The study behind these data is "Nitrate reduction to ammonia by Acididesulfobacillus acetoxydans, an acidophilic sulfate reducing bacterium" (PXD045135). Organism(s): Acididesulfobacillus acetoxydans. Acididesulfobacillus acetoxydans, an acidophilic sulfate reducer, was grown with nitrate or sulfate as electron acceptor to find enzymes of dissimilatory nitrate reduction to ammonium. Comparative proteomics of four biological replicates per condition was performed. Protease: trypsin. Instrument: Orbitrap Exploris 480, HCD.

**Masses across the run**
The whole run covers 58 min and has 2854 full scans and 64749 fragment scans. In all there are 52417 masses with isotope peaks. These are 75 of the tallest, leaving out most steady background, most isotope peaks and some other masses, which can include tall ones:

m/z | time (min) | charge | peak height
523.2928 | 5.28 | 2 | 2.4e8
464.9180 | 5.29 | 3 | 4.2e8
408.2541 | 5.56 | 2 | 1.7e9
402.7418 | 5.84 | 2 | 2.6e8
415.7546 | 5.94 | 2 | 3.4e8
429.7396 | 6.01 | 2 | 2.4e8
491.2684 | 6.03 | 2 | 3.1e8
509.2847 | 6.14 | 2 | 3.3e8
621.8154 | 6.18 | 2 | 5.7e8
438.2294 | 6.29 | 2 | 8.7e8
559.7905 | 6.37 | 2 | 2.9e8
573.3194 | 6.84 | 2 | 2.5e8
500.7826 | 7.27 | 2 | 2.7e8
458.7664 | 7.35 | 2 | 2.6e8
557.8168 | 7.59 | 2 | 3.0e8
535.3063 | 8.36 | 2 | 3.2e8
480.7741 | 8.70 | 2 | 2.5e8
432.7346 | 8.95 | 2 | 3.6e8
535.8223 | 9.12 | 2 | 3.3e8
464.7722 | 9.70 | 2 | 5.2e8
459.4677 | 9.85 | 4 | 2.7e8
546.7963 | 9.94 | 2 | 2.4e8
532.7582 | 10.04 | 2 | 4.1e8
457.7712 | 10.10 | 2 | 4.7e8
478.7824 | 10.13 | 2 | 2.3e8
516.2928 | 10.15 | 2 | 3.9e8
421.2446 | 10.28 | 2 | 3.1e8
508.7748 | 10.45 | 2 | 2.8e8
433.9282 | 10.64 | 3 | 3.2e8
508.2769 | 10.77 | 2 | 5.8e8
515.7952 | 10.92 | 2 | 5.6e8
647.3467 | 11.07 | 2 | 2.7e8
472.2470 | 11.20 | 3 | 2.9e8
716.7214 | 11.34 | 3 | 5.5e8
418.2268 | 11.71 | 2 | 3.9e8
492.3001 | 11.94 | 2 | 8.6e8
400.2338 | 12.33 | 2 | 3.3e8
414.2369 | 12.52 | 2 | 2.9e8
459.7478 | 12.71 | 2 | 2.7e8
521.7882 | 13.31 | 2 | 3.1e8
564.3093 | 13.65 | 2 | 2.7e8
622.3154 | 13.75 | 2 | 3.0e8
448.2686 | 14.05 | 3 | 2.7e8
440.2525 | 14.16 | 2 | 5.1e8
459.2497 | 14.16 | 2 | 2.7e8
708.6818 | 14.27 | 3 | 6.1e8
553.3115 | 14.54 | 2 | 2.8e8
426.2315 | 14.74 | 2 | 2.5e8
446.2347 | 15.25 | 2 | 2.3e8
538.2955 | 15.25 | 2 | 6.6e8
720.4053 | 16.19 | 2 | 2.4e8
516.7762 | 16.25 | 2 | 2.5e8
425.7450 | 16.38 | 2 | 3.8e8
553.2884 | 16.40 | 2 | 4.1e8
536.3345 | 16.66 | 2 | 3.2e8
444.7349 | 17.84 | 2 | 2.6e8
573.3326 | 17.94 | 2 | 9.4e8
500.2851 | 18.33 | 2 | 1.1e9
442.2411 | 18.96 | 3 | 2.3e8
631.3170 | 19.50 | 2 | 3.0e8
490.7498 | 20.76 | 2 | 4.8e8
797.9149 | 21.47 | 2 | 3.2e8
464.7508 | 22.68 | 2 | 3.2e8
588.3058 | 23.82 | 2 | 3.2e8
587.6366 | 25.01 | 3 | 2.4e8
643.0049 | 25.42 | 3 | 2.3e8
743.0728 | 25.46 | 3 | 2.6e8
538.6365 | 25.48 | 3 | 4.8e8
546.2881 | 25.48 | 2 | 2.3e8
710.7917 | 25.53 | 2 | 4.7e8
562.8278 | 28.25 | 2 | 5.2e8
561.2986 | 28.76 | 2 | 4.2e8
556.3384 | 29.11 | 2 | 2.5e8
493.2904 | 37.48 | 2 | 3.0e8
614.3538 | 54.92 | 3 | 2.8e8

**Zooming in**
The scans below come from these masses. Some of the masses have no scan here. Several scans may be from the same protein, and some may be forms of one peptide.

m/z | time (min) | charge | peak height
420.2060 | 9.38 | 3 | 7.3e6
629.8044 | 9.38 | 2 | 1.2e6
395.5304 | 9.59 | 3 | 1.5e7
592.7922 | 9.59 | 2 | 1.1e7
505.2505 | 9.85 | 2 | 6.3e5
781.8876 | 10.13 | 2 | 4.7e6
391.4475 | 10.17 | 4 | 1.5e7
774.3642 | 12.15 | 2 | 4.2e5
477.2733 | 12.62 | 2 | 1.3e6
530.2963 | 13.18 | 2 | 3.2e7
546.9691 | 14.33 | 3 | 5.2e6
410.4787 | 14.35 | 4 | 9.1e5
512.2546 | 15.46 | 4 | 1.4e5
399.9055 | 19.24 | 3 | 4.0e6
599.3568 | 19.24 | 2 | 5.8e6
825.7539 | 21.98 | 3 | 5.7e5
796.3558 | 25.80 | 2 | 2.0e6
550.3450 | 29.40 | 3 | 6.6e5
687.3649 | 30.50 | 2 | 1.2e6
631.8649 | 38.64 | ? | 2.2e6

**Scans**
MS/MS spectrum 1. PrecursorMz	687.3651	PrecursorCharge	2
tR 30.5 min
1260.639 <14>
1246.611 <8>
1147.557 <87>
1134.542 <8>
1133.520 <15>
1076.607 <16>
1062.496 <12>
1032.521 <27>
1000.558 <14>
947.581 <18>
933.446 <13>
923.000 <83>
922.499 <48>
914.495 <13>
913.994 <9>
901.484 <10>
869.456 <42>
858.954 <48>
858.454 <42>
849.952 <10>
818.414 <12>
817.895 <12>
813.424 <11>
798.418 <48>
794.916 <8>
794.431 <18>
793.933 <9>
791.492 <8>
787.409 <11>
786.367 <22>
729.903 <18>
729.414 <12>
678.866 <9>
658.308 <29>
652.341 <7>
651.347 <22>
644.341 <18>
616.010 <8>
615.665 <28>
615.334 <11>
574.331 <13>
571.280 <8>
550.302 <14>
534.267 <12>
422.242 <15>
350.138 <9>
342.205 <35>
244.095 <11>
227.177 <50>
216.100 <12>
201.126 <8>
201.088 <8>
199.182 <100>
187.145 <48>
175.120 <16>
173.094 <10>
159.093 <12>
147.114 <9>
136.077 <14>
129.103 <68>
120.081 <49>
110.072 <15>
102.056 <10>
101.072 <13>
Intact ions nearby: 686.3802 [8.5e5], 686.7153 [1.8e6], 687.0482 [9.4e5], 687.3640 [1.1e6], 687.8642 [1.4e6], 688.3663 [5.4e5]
Assigned peaks:
m/z 147.114: y1
m/z 422.242: y4
m/z 550.302: y5
m/z 651.347: y6
m/z 798.418: y7
m/z 869.456: y8
m/z 1032.521: y9
m/z 1147.557: y10
m/z 1260.639: y11
m/z 227.177: b2
m/z 342.205: b3
m/z 129.103: y1-H2O
m/z 199.182: a2
m/z 350.138: internal DYA
m/z 101.072: imm. Q
m/z 120.081: imm. F
m/z 136.077: imm. Y
Candidate: ILDYAFTQAGFK (0.99)

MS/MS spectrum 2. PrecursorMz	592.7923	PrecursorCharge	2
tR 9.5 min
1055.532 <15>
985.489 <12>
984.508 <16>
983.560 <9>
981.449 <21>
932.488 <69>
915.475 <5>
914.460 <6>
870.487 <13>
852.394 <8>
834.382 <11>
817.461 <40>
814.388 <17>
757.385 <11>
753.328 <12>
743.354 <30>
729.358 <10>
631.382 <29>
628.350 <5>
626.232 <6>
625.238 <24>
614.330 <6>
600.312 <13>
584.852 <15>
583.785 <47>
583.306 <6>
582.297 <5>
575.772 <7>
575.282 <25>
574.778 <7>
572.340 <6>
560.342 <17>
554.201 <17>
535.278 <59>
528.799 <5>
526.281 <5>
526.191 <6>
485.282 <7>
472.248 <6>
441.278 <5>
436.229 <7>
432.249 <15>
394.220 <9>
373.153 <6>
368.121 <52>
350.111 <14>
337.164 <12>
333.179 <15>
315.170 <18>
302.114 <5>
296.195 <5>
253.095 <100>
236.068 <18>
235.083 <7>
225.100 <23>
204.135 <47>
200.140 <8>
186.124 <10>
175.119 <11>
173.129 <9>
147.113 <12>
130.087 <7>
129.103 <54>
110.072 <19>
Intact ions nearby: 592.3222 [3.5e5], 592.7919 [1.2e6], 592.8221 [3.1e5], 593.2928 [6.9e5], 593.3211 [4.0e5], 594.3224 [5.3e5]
Assigned peaks:
m/z 147.113: y1
m/z 204.135: y2
m/z 333.179: y3
m/z 432.249: y4
m/z 560.342: y5
m/z 631.382: y6
m/z 817.461: y7
m/z 932.488: y8
m/z 535.278: y9++
m/z 253.095: b2
m/z 368.121: b3
m/z 554.201: b4
m/z 625.238: b5
m/z 753.328: b6
m/z 852.394: b7
m/z 981.449: b8
m/z 129.103: y1-H2O
m/z 130.087: y1-NH3
m/z 186.124: y2-H2O
m/z 315.170: y3-H2O
m/z 235.083: b2-H2O
m/z 350.111: b3-H2O
m/z 834.382: b7-H2O
m/z 225.100: a2
m/z 583.785: p-H2O++
m/z 200.140: internal AK
m/z 302.114: internal DW
m/z 373.153: internal DWA
m/z 110.072: imm. H
Candidate: DHDWAKVEGK (0.99)

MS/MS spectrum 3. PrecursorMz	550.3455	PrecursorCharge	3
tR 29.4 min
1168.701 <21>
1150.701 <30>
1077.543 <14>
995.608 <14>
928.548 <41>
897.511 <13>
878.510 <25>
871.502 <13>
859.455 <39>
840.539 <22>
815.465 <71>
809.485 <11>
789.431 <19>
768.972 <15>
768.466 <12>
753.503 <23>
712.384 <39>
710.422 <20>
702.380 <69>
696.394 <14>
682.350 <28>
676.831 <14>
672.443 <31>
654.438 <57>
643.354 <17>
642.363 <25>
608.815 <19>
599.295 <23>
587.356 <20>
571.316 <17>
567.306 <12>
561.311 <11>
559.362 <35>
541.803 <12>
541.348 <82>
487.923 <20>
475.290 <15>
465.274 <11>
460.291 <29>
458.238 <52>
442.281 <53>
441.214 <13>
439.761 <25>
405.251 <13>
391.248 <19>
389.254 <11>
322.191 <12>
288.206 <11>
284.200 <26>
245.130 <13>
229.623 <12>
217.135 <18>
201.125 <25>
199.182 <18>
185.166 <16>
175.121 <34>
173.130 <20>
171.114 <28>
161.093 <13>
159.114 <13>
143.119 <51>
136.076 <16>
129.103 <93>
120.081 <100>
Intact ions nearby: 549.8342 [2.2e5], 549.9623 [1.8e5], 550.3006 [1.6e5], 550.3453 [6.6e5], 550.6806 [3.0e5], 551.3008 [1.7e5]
Assigned peaks: no ion series assigned
Candidate: no confident match

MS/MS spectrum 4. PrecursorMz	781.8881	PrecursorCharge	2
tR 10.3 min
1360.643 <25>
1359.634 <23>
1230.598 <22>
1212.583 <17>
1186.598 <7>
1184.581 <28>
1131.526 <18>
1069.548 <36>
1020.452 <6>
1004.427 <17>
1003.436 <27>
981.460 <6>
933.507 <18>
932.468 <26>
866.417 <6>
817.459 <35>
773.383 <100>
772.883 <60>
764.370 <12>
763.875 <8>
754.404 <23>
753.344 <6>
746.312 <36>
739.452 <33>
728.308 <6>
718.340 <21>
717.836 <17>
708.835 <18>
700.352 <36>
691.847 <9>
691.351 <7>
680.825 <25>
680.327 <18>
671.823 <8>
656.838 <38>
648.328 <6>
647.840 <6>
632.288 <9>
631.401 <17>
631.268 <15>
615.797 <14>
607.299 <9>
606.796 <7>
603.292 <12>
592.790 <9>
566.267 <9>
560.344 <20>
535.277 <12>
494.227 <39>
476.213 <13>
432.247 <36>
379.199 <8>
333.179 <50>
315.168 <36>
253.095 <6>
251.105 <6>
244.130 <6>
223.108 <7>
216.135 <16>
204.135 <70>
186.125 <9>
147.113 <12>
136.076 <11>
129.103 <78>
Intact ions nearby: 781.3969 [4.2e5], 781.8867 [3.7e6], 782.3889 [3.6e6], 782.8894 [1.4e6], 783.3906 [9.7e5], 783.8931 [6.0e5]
Compared with scan 2, the neutral mass is about 378.19 Da heavier. Recurring here: scan 2's y1, y2, y3, y4, y5, y7 and y9++. Moved by the same mass: scan 2's b3 to 746.312 (b6 here), b5 to 1003.436 (b8 here), b6 to 1131.526 (b9 here), b7 to 1230.598 (b10 here), b8 to 1359.634 (b11 here).
Assigned peaks:
m/z 147.113: y1
m/z 204.135: y2
m/z 333.179: y3
m/z 432.247: y4
m/z 560.344: y5
m/z 817.459: y7
m/z 1069.548: y9
m/z 535.277: y9++
m/z 1184.581: y10
m/z 592.790: y10++
m/z 656.838: y11++
m/z 700.352: y12++
m/z 251.105: b2
m/z 379.199: b3
m/z 494.227: b4
m/z 746.312: b6
m/z 1003.436: b8
m/z 1131.526: b9
m/z 566.267: b9++
m/z 1230.598: b10
m/z 615.797: b10++
m/z 1359.634: b11
m/z 680.327: b11++
m/z 708.835: b12++
m/z 129.103: y1-H2O
m/z 186.125: y2-H2O
m/z 315.168: y3-H2O
m/z 647.840: y11-H2O++
m/z 648.328: y11-NH3++
m/z 691.351: y12-H2O++
m/z 691.847: y12-NH3++
m/z 476.213: b4-H2O
m/z 728.308: b6-H2O
m/z 1212.583: b10-H2O
m/z 606.796: b10-H2O++
m/z 223.108: a2
m/z 772.883: p-H2O++
m/z 773.383: p-NH3++
m/z 216.135: internal SK
m/z 244.130: internal KD
m/z 253.095: internal DH
m/z 136.076: imm. Y
m/z 607.299: b10-H2O++ 13C
m/z 680.825: b11++ 13C
m/z 1360.643: b11 13C
Candidate: YSKDHDWAKVEGK (0.99)

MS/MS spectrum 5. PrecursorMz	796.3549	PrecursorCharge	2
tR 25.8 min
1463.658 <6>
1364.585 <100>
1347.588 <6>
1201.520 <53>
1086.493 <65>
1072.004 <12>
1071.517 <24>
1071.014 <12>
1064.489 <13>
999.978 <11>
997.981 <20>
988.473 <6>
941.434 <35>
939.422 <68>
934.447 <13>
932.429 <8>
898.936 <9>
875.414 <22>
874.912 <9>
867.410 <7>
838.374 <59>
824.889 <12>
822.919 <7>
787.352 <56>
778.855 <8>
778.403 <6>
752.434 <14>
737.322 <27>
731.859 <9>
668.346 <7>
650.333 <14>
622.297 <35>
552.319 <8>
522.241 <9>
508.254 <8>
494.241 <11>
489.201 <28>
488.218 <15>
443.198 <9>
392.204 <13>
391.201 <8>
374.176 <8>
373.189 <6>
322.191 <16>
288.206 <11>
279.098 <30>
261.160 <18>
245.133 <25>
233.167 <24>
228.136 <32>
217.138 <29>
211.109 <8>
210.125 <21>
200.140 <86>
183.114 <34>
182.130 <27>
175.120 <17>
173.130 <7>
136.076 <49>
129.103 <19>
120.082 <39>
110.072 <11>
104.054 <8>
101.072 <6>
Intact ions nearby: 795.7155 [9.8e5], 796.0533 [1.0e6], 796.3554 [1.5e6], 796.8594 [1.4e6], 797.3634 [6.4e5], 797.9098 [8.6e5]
Assigned peaks:
m/z 175.120: y1
m/z 322.191: y2
m/z 508.254: y4
m/z 622.297: y5
m/z 737.322: y6
m/z 838.374: y7
m/z 939.422: y8
m/z 1086.493: y9
m/z 1201.520: y10
m/z 1364.585: y11
m/z 1463.658: y12
m/z 228.136: b2
m/z 391.201: b3
m/z 210.125: b2-H2O
m/z 211.109: b2-NH3
m/z 373.189: b3-H2O
m/z 374.176: b3-NH3
m/z 488.218: b4-H2O
m/z 489.201: b4-NH3
m/z 101.072: a1
m/z 200.140: a2
m/z 787.352: p-H2O++
m/z 279.098: internal YD
m/z 120.082: imm. F
m/z 136.076: imm. Y
Candidate: QVYDFTTDNGEFR (0.90)

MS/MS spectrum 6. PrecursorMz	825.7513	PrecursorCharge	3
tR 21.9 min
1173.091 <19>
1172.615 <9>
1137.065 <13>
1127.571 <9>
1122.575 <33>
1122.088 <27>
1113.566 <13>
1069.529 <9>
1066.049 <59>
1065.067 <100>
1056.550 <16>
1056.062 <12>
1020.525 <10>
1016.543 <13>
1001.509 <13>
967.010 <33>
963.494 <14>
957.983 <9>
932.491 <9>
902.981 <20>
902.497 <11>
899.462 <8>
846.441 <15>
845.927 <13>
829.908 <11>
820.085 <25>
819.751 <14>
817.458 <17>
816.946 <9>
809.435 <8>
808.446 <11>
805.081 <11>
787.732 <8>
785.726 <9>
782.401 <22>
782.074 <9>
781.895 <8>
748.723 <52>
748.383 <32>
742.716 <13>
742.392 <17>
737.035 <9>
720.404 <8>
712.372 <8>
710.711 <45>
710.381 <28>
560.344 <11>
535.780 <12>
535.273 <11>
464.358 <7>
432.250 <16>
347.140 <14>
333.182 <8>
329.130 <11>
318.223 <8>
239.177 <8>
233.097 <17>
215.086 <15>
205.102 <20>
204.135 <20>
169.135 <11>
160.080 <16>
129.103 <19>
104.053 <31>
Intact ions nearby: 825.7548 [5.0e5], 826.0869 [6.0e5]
Compared with scan 4, the neutral mass is about 912.47 Da heavier. Recurring here: scan 4's y2, y3, y4, y5, y7, y9 and y9++.
Assigned peaks:
m/z 204.135: y2
m/z 333.182: y3
m/z 432.250: y4
m/z 560.344: y5
m/z 817.458: y7
m/z 932.491: y8
m/z 1069.529: y9
m/z 535.273: y9++
m/z 781.895: y13++
m/z 845.927: y14++
m/z 902.497: y15++
m/z 967.010: y16++
m/z 1016.543: y17++
m/z 1065.067: y18++
m/z 710.381: y18+++
m/z 1122.088: y19++
m/z 1172.615: y20++
m/z 782.074: y20+++
m/z 233.097: b2
m/z 347.140: b3
m/z 829.908: b14++
m/z 129.103: y1-H2O
m/z 957.983: y16-H2O++
m/z 1056.062: y18-H2O++
m/z 1056.550: y18-NH3++
m/z 1113.566: y19-NH3++
m/z 215.086: b2-H2O
m/z 329.130: b3-H2O
m/z 1127.571: b19-H2O++
m/z 205.102: a2
m/z 819.751: p-H2O+++
m/z 820.085: p-NH3+++
m/z 104.053: imm. M
m/z 710.711: y18+++ 13C
m/z 782.401: y20+++ 13C
Candidate: MTNPVELKYSKDHDWAKVEGK (0.99)

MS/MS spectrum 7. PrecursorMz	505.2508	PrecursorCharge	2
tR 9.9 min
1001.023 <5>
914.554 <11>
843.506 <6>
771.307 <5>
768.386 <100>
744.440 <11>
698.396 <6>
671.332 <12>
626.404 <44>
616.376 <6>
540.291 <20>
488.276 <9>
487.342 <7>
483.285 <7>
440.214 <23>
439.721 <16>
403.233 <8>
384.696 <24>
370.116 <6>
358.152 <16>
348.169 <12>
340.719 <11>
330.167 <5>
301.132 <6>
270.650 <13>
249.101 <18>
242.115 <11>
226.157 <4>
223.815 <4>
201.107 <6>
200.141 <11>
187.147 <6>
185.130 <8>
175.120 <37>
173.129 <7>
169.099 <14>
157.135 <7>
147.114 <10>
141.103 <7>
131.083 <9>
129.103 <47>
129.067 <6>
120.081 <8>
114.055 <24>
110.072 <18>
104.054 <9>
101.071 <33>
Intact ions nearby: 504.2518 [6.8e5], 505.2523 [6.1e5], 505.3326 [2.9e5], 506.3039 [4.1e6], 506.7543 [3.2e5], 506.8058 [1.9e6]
Assigned peaks:
m/z 175.120: y1
m/z 403.233: y3
m/z 540.291: y4
m/z 270.650: y4++
m/z 671.332: y5
m/z 768.386: y6
m/z 384.696: y6++
m/z 114.055: b1
m/z 242.115: b2
m/z 439.721: y7-H2O++
m/z 440.214: y7-NH3++
m/z 101.071: imm. Q
m/z 104.054: imm. M
m/z 110.072: imm. H
Candidate: [Acetyl]-AQPMHVER (0.99)

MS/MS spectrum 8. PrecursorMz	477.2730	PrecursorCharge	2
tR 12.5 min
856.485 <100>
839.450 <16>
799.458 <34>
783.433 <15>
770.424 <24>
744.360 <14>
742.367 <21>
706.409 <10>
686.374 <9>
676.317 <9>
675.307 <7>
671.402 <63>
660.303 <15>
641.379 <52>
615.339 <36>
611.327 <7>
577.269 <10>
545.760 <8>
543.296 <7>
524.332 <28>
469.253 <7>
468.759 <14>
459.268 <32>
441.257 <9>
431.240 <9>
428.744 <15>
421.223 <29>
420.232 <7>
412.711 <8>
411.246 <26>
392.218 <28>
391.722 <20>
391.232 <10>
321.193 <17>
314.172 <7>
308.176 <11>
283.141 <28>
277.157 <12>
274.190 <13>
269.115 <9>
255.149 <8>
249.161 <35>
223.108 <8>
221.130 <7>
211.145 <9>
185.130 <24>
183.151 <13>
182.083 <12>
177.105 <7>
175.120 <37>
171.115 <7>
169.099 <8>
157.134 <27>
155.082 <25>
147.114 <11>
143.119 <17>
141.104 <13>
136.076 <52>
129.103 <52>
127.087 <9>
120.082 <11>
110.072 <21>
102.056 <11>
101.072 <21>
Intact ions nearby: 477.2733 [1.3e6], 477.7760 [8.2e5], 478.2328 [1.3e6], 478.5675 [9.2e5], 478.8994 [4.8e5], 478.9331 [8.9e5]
Assigned peaks:
m/z 175.120: y1
m/z 274.190: y2
m/z 411.246: y3
m/z 524.332: y4
m/z 671.402: y5
m/z 799.458: y6
m/z 856.485: y7
m/z 428.744: y7++
m/z 155.082: b2
m/z 283.141: b3
m/z 543.296: b5
m/z 391.722: y6-NH3++
m/z 839.450: y7-NH3
m/z 420.232: y7-NH3++
m/z 127.087: a2
m/z 255.149: a3
m/z 468.759: p-NH3++
m/z 101.072: imm. Q
m/z 110.072: imm. H
m/z 120.082: imm. F
Candidate: PGQFLHVR (0.99)

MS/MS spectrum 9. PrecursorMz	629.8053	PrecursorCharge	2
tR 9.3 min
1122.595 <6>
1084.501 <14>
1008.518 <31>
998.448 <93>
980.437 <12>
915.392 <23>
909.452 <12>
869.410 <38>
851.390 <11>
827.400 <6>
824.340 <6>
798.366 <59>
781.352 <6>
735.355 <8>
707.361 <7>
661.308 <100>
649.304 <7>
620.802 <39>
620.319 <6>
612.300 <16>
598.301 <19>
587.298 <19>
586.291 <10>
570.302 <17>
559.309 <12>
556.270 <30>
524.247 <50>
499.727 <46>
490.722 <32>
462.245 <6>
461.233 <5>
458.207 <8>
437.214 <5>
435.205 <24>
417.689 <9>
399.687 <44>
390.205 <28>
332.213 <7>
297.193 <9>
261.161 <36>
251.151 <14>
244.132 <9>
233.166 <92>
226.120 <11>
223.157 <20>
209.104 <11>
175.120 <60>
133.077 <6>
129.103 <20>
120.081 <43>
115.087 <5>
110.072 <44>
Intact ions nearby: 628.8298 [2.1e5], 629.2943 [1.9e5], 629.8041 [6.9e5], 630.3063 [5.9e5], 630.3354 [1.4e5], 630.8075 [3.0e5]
Assigned peaks:
m/z 175.120: y1
m/z 437.214: y3
m/z 524.247: y4
m/z 661.308: y5
m/z 798.366: y6
m/z 399.687: y6++
m/z 869.410: y7
m/z 435.205: y7++
m/z 998.448: y8
m/z 499.727: y8++
m/z 556.270: y9++
m/z 261.161: b2
m/z 390.205: b3
m/z 598.301: b5
m/z 735.355: b6
m/z 1084.501: b9
m/z 851.390: y7-H2O
m/z 980.437: y8-H2O
m/z 490.722: y8-H2O++
m/z 233.166: a2
m/z 570.302: a5
m/z 707.361: a6
m/z 620.802: p-H2O++
m/z 209.104: internal AH
m/z 110.072: imm. H
m/z 120.081: imm. F
Candidate: FIEAHHSFDR (0.99)

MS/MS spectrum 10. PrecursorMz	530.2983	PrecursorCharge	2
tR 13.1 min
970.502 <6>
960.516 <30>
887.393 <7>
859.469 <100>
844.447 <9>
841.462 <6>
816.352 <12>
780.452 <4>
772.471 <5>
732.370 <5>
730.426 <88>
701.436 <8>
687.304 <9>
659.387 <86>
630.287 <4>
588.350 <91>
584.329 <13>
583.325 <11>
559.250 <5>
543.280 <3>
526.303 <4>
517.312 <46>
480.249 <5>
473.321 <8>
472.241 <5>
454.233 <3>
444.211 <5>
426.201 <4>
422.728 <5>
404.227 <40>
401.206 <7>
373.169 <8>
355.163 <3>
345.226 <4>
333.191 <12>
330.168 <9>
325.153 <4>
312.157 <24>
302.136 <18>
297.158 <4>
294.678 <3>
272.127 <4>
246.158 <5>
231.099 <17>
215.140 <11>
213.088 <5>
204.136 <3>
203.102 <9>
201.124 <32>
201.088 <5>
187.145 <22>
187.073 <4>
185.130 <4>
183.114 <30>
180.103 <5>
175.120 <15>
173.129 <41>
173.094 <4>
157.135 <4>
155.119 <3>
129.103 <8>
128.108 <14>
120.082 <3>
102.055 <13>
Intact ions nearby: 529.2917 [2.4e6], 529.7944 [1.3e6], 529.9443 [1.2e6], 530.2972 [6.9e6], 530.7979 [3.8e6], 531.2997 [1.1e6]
Assigned peaks:
m/z 175.120: y1
m/z 246.158: y2
m/z 333.191: y3
m/z 404.227: y4
m/z 517.312: y5
m/z 588.350: y6
m/z 294.678: y6++
m/z 659.387: y7
m/z 730.426: y8
m/z 859.469: y9
m/z 960.516: y10
m/z 201.124: b2
m/z 330.168: b3
m/z 401.206: b4
m/z 472.241: b5
m/z 543.280: b6
m/z 841.462: y9-H2O
m/z 183.114: b2-H2O
m/z 312.157: b3-H2O
m/z 454.233: b5-H2O
m/z 173.129: a2
m/z 157.135: internal AL-CO
m/z 173.094: internal EA-CO
m/z 185.130: internal AL
m/z 201.088: internal EA
m/z 203.102: internal TE-CO
m/z 213.088: internal TE-H2O
m/z 231.099: internal TE
m/z 272.127: internal EAA
m/z 302.136: internal TEA
m/z 102.055: imm. E
Candidate: VTEAAALASAR (0.99)
Probable co-eluting peptide: TRDDAAGEALDKVAR, charge 3, m/z 529.94; its peaks: y3 345.226, y4 473.321, b5 559.250, b6 630.287, y6 701.436, y7 772.471, b8 816.352, b9 887.393

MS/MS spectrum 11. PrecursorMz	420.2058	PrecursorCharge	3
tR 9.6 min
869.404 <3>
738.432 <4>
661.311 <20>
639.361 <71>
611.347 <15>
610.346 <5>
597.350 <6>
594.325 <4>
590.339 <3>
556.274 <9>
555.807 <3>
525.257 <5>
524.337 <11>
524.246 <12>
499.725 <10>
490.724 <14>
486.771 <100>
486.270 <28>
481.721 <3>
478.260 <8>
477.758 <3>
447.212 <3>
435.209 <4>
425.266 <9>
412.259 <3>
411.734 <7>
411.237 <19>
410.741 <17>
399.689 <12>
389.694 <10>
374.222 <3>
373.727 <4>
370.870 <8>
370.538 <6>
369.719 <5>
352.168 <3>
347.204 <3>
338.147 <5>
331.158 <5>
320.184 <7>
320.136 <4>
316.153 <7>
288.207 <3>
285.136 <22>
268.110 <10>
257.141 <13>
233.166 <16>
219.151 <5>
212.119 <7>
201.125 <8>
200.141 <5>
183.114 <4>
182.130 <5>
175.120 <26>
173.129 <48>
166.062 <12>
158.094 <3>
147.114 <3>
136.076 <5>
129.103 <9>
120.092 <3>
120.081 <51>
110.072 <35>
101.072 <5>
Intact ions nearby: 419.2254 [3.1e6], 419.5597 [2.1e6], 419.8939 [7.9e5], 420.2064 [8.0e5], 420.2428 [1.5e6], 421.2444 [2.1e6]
The same neutral mass as scan 9, at another charge and at about the same time. Recurring here: scan 9's y1, y4, y5, y6++, y7, y7++, y8++ and y9++.
Assigned peaks:
m/z 175.120: y1
m/z 524.246: y4
m/z 661.311: y5
m/z 331.158: y5++
m/z 399.689: y6++
m/z 869.404: y7
m/z 435.209: y7++
m/z 499.725: y8++
m/z 556.274: y9++
m/z 158.094: y1-NH3
m/z 490.724: y8-H2O++
m/z 233.166: a2
m/z 320.136: internal EAH-H2O
m/z 338.147: internal EAH
m/z 110.072: imm. H
m/z 120.081: imm. F
Candidate: FIEAHHSFDR (0.99)
Probable co-eluting peptide: TVDVHIR, charge 2, m/z 420.24; its peaks: b2 201.125, y2 288.207, b3 316.153, y3 425.266, y4 524.337, y5 639.361, y6 738.432

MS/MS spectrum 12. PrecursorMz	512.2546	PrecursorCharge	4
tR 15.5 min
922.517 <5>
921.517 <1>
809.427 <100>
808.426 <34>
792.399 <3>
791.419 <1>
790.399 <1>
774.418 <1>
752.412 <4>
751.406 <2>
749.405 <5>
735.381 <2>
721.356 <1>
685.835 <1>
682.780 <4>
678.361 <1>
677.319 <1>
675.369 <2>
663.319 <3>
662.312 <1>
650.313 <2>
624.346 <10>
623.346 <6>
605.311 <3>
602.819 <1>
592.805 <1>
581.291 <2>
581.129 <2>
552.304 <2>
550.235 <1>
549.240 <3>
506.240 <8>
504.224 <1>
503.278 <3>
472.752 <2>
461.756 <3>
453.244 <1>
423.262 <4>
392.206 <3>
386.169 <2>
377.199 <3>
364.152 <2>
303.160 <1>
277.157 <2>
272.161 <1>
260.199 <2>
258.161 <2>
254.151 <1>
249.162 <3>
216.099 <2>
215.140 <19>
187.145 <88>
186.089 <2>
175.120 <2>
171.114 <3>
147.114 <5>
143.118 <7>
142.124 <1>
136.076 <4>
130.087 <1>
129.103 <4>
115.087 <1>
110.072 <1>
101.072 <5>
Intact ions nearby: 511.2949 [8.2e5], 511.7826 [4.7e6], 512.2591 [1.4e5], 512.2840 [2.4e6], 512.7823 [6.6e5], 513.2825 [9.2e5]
Assigned peaks:
m/z 175.120: y1
m/z 377.199: y3
m/z 506.240: y4
m/z 605.311: y5
m/z 303.160: y5++
m/z 592.805: b11++
m/z 650.313: b12++
m/z 685.835: b13++
m/z 721.356: b14++
m/z 677.319: b13-NH3++
m/z 258.161: a2
Candidate: WVGRGNKEAADDAAVEAMR (0.90)

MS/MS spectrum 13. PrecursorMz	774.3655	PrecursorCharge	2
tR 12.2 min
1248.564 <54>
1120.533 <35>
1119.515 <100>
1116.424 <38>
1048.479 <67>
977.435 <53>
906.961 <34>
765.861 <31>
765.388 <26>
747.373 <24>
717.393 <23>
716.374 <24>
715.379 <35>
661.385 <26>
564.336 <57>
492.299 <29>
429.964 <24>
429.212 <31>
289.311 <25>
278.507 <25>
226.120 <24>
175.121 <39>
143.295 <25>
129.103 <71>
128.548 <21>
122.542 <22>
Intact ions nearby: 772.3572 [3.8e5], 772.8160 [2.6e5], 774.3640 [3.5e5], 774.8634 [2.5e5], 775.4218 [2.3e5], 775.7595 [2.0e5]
Assigned peaks:
m/z 175.121: y1
m/z 747.373: y7
m/z 977.435: y9
m/z 1048.479: y10
m/z 1119.515: y11
m/z 1248.564: y12
m/z 429.212: b4
m/z 765.861: p-NH3++
Candidate: GNKEAADDAAVEAMR (0.90)

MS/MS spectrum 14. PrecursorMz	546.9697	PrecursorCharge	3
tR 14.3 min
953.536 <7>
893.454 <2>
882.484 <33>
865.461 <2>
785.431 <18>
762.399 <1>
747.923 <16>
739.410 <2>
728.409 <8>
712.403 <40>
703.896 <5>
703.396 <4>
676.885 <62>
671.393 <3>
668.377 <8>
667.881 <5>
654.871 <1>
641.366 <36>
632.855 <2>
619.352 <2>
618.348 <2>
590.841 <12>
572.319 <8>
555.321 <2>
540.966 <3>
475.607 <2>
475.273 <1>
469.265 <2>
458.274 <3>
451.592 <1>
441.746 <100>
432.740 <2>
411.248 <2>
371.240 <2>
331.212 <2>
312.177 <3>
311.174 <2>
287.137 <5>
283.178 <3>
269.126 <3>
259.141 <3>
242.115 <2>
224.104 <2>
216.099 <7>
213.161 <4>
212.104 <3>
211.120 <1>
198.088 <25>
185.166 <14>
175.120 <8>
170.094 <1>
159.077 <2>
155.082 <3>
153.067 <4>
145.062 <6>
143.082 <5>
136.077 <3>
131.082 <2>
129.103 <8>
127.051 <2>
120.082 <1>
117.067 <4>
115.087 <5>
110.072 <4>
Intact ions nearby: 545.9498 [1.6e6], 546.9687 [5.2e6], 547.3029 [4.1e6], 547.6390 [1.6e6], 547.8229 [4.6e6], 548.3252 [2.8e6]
Assigned peaks:
m/z 175.120: y1
m/z 411.248: y3
m/z 953.536: y8
m/z 555.321: y9++
m/z 590.841: y10++
m/z 641.366: y11++
m/z 676.885: y12++
m/z 712.403: y13++
m/z 475.273: y13+++
m/z 747.923: y14++
m/z 145.062: b2
m/z 216.099: b3
m/z 287.137: b4
m/z 632.855: y11-NH3++
m/z 667.881: y12-H2O++
m/z 668.377: y12-NH3++
m/z 703.396: y13-H2O++
m/z 703.896: y13-NH3++
m/z 739.410: y14-NH3++
m/z 127.051: b2-H2O
m/z 198.088: b3-H2O
m/z 269.126: b4-H2O
m/z 117.067: a2
m/z 259.141: a4
m/z 540.966: p-H2O+++
m/z 115.087: internal AA-CO
m/z 131.082: internal SA-CO
m/z 143.082: internal AA
m/z 155.082: internal PG
m/z 159.077: internal SA
m/z 110.072: imm. H
m/z 120.082: imm. F
m/z 475.607: y13+++ 13C
Candidate: GSAAATARPGQFLHVR (0.99)
Probable co-eluting peptide: VIPGGVNSPVR, charge 2, m/z 547.82; its peaks: b2 213.161, y3 371.240, y4 458.274, y5 572.319, y7 728.409, y8 785.431, y9 882.484

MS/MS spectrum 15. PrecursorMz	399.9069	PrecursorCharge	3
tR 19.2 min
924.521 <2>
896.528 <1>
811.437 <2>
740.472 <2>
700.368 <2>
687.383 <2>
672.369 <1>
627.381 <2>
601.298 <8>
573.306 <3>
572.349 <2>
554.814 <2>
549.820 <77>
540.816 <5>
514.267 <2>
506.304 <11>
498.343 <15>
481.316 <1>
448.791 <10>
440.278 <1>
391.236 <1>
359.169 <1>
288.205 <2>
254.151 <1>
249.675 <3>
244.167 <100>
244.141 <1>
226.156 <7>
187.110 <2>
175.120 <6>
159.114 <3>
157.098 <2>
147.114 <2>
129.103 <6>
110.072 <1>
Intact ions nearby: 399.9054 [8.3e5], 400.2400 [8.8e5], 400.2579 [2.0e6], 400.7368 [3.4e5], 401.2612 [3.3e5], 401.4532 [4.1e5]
Assigned peaks:
m/z 175.120: y1
m/z 288.205: y2
m/z 498.343: y4
m/z 249.675: y4++
m/z 627.381: y5
m/z 740.472: y6
m/z 448.791: y7++
m/z 506.304: y8++
m/z 549.820: y9++
m/z 187.110: b2
m/z 700.368: b6
m/z 481.316: y4-NH3
m/z 440.278: y7-NH3++
m/z 540.816: y9-H2O++
m/z 159.114: a2
m/z 672.369: a6
m/z 359.169: internal SDR
m/z 514.267: internal DRLE
Candidate: VSDRLEPLLR (0.99)

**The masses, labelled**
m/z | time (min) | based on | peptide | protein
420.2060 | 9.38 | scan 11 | FIEAHHSFDR | Fructose-1,6-bisphosphatase (A0A8S0W6D3)
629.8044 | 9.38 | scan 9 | FIEAHHSFDR | Fructose-1,6-bisphosphatase (A0A8S0W6D3)
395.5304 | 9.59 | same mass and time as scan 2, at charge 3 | DHDWAKVEGK | gcvH
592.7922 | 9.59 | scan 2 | DHDWAKVEGK | gcvH
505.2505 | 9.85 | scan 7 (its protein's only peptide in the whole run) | [Acetyl]-AQPMHVER | Polysulfide reductase NrfD (A0A8S0VXH0) (rests on one peptide)
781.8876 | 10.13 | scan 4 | YSKDHDWAKVEGK | gcvH
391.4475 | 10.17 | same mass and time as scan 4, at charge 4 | YSKDHDWAKVEGK | gcvH
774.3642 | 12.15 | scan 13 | GNKEAADDAAVEAMR | Fructose-1,6-bisphosphatase (A0A8S0W6D3)
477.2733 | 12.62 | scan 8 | PGQFLHVR | Dihydroorotate dehydrogenase, electron transfer subunit, iron-sulphur cluster binding domain protein (A0A8S0Y4B7)
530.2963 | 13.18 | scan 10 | VTEAAALASAR | Fructose-1,6-bisphosphatase (A0A8S0W6D3)
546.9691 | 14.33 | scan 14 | GSAAATARPGQFLHVR | Dihydroorotate dehydrogenase, electron transfer subunit, iron-sulphur cluster binding domain protein (A0A8S0Y4B7)
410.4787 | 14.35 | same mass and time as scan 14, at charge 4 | GSAAATARPGQFLHVR | Dihydroorotate dehydrogenase, electron transfer subunit, iron-sulphur cluster binding domain protein (A0A8S0Y4B7)
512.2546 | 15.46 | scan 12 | WVGRGNKEAADDAAVEAMR | Fructose-1,6-bisphosphatase (A0A8S0W6D3)
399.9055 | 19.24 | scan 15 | VSDRLEPLLR | Dihydroorotate dehydrogenase, electron transfer subunit, iron-sulphur cluster binding domain protein (A0A8S0Y4B7)
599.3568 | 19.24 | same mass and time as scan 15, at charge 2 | VSDRLEPLLR | Dihydroorotate dehydrogenase, electron transfer subunit, iron-sulphur cluster binding domain protein (A0A8S0Y4B7)
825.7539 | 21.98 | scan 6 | MTNPVELKYSKDHDWAKVEGK | gcvH
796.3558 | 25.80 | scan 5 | QVYDFTTDNGEFR | Uncharacterized protein (A0A8S0WI72)
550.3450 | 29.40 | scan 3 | not assigned | -
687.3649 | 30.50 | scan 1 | ILDYAFTQAGFK | glmS
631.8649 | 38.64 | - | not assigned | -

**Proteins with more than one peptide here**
- Scans 2, 4 and 6: 3 peptides of Glycine cleavage system H protein (gcvH, A0A8S0VYB5). These scans cover residues 1-21 of its 129 residues.
- Scans 8, 14 and 15: 3 peptides of Dihydroorotate dehydrogenase, electron transfer subunit, iron-sulphur cluster binding domain protein (DEACI_0145, A0A8S0Y4B7). These scans cover residues 28-53 of its 338 residues.
- Scans 9, 10, 11, 12 and 13: 4 peptides of Fructose-1,6-bisphosphatase (DEACI_0376, A0A8S0W6D3). These scans cover residues 12-41 and 305-314 of its 324 residues.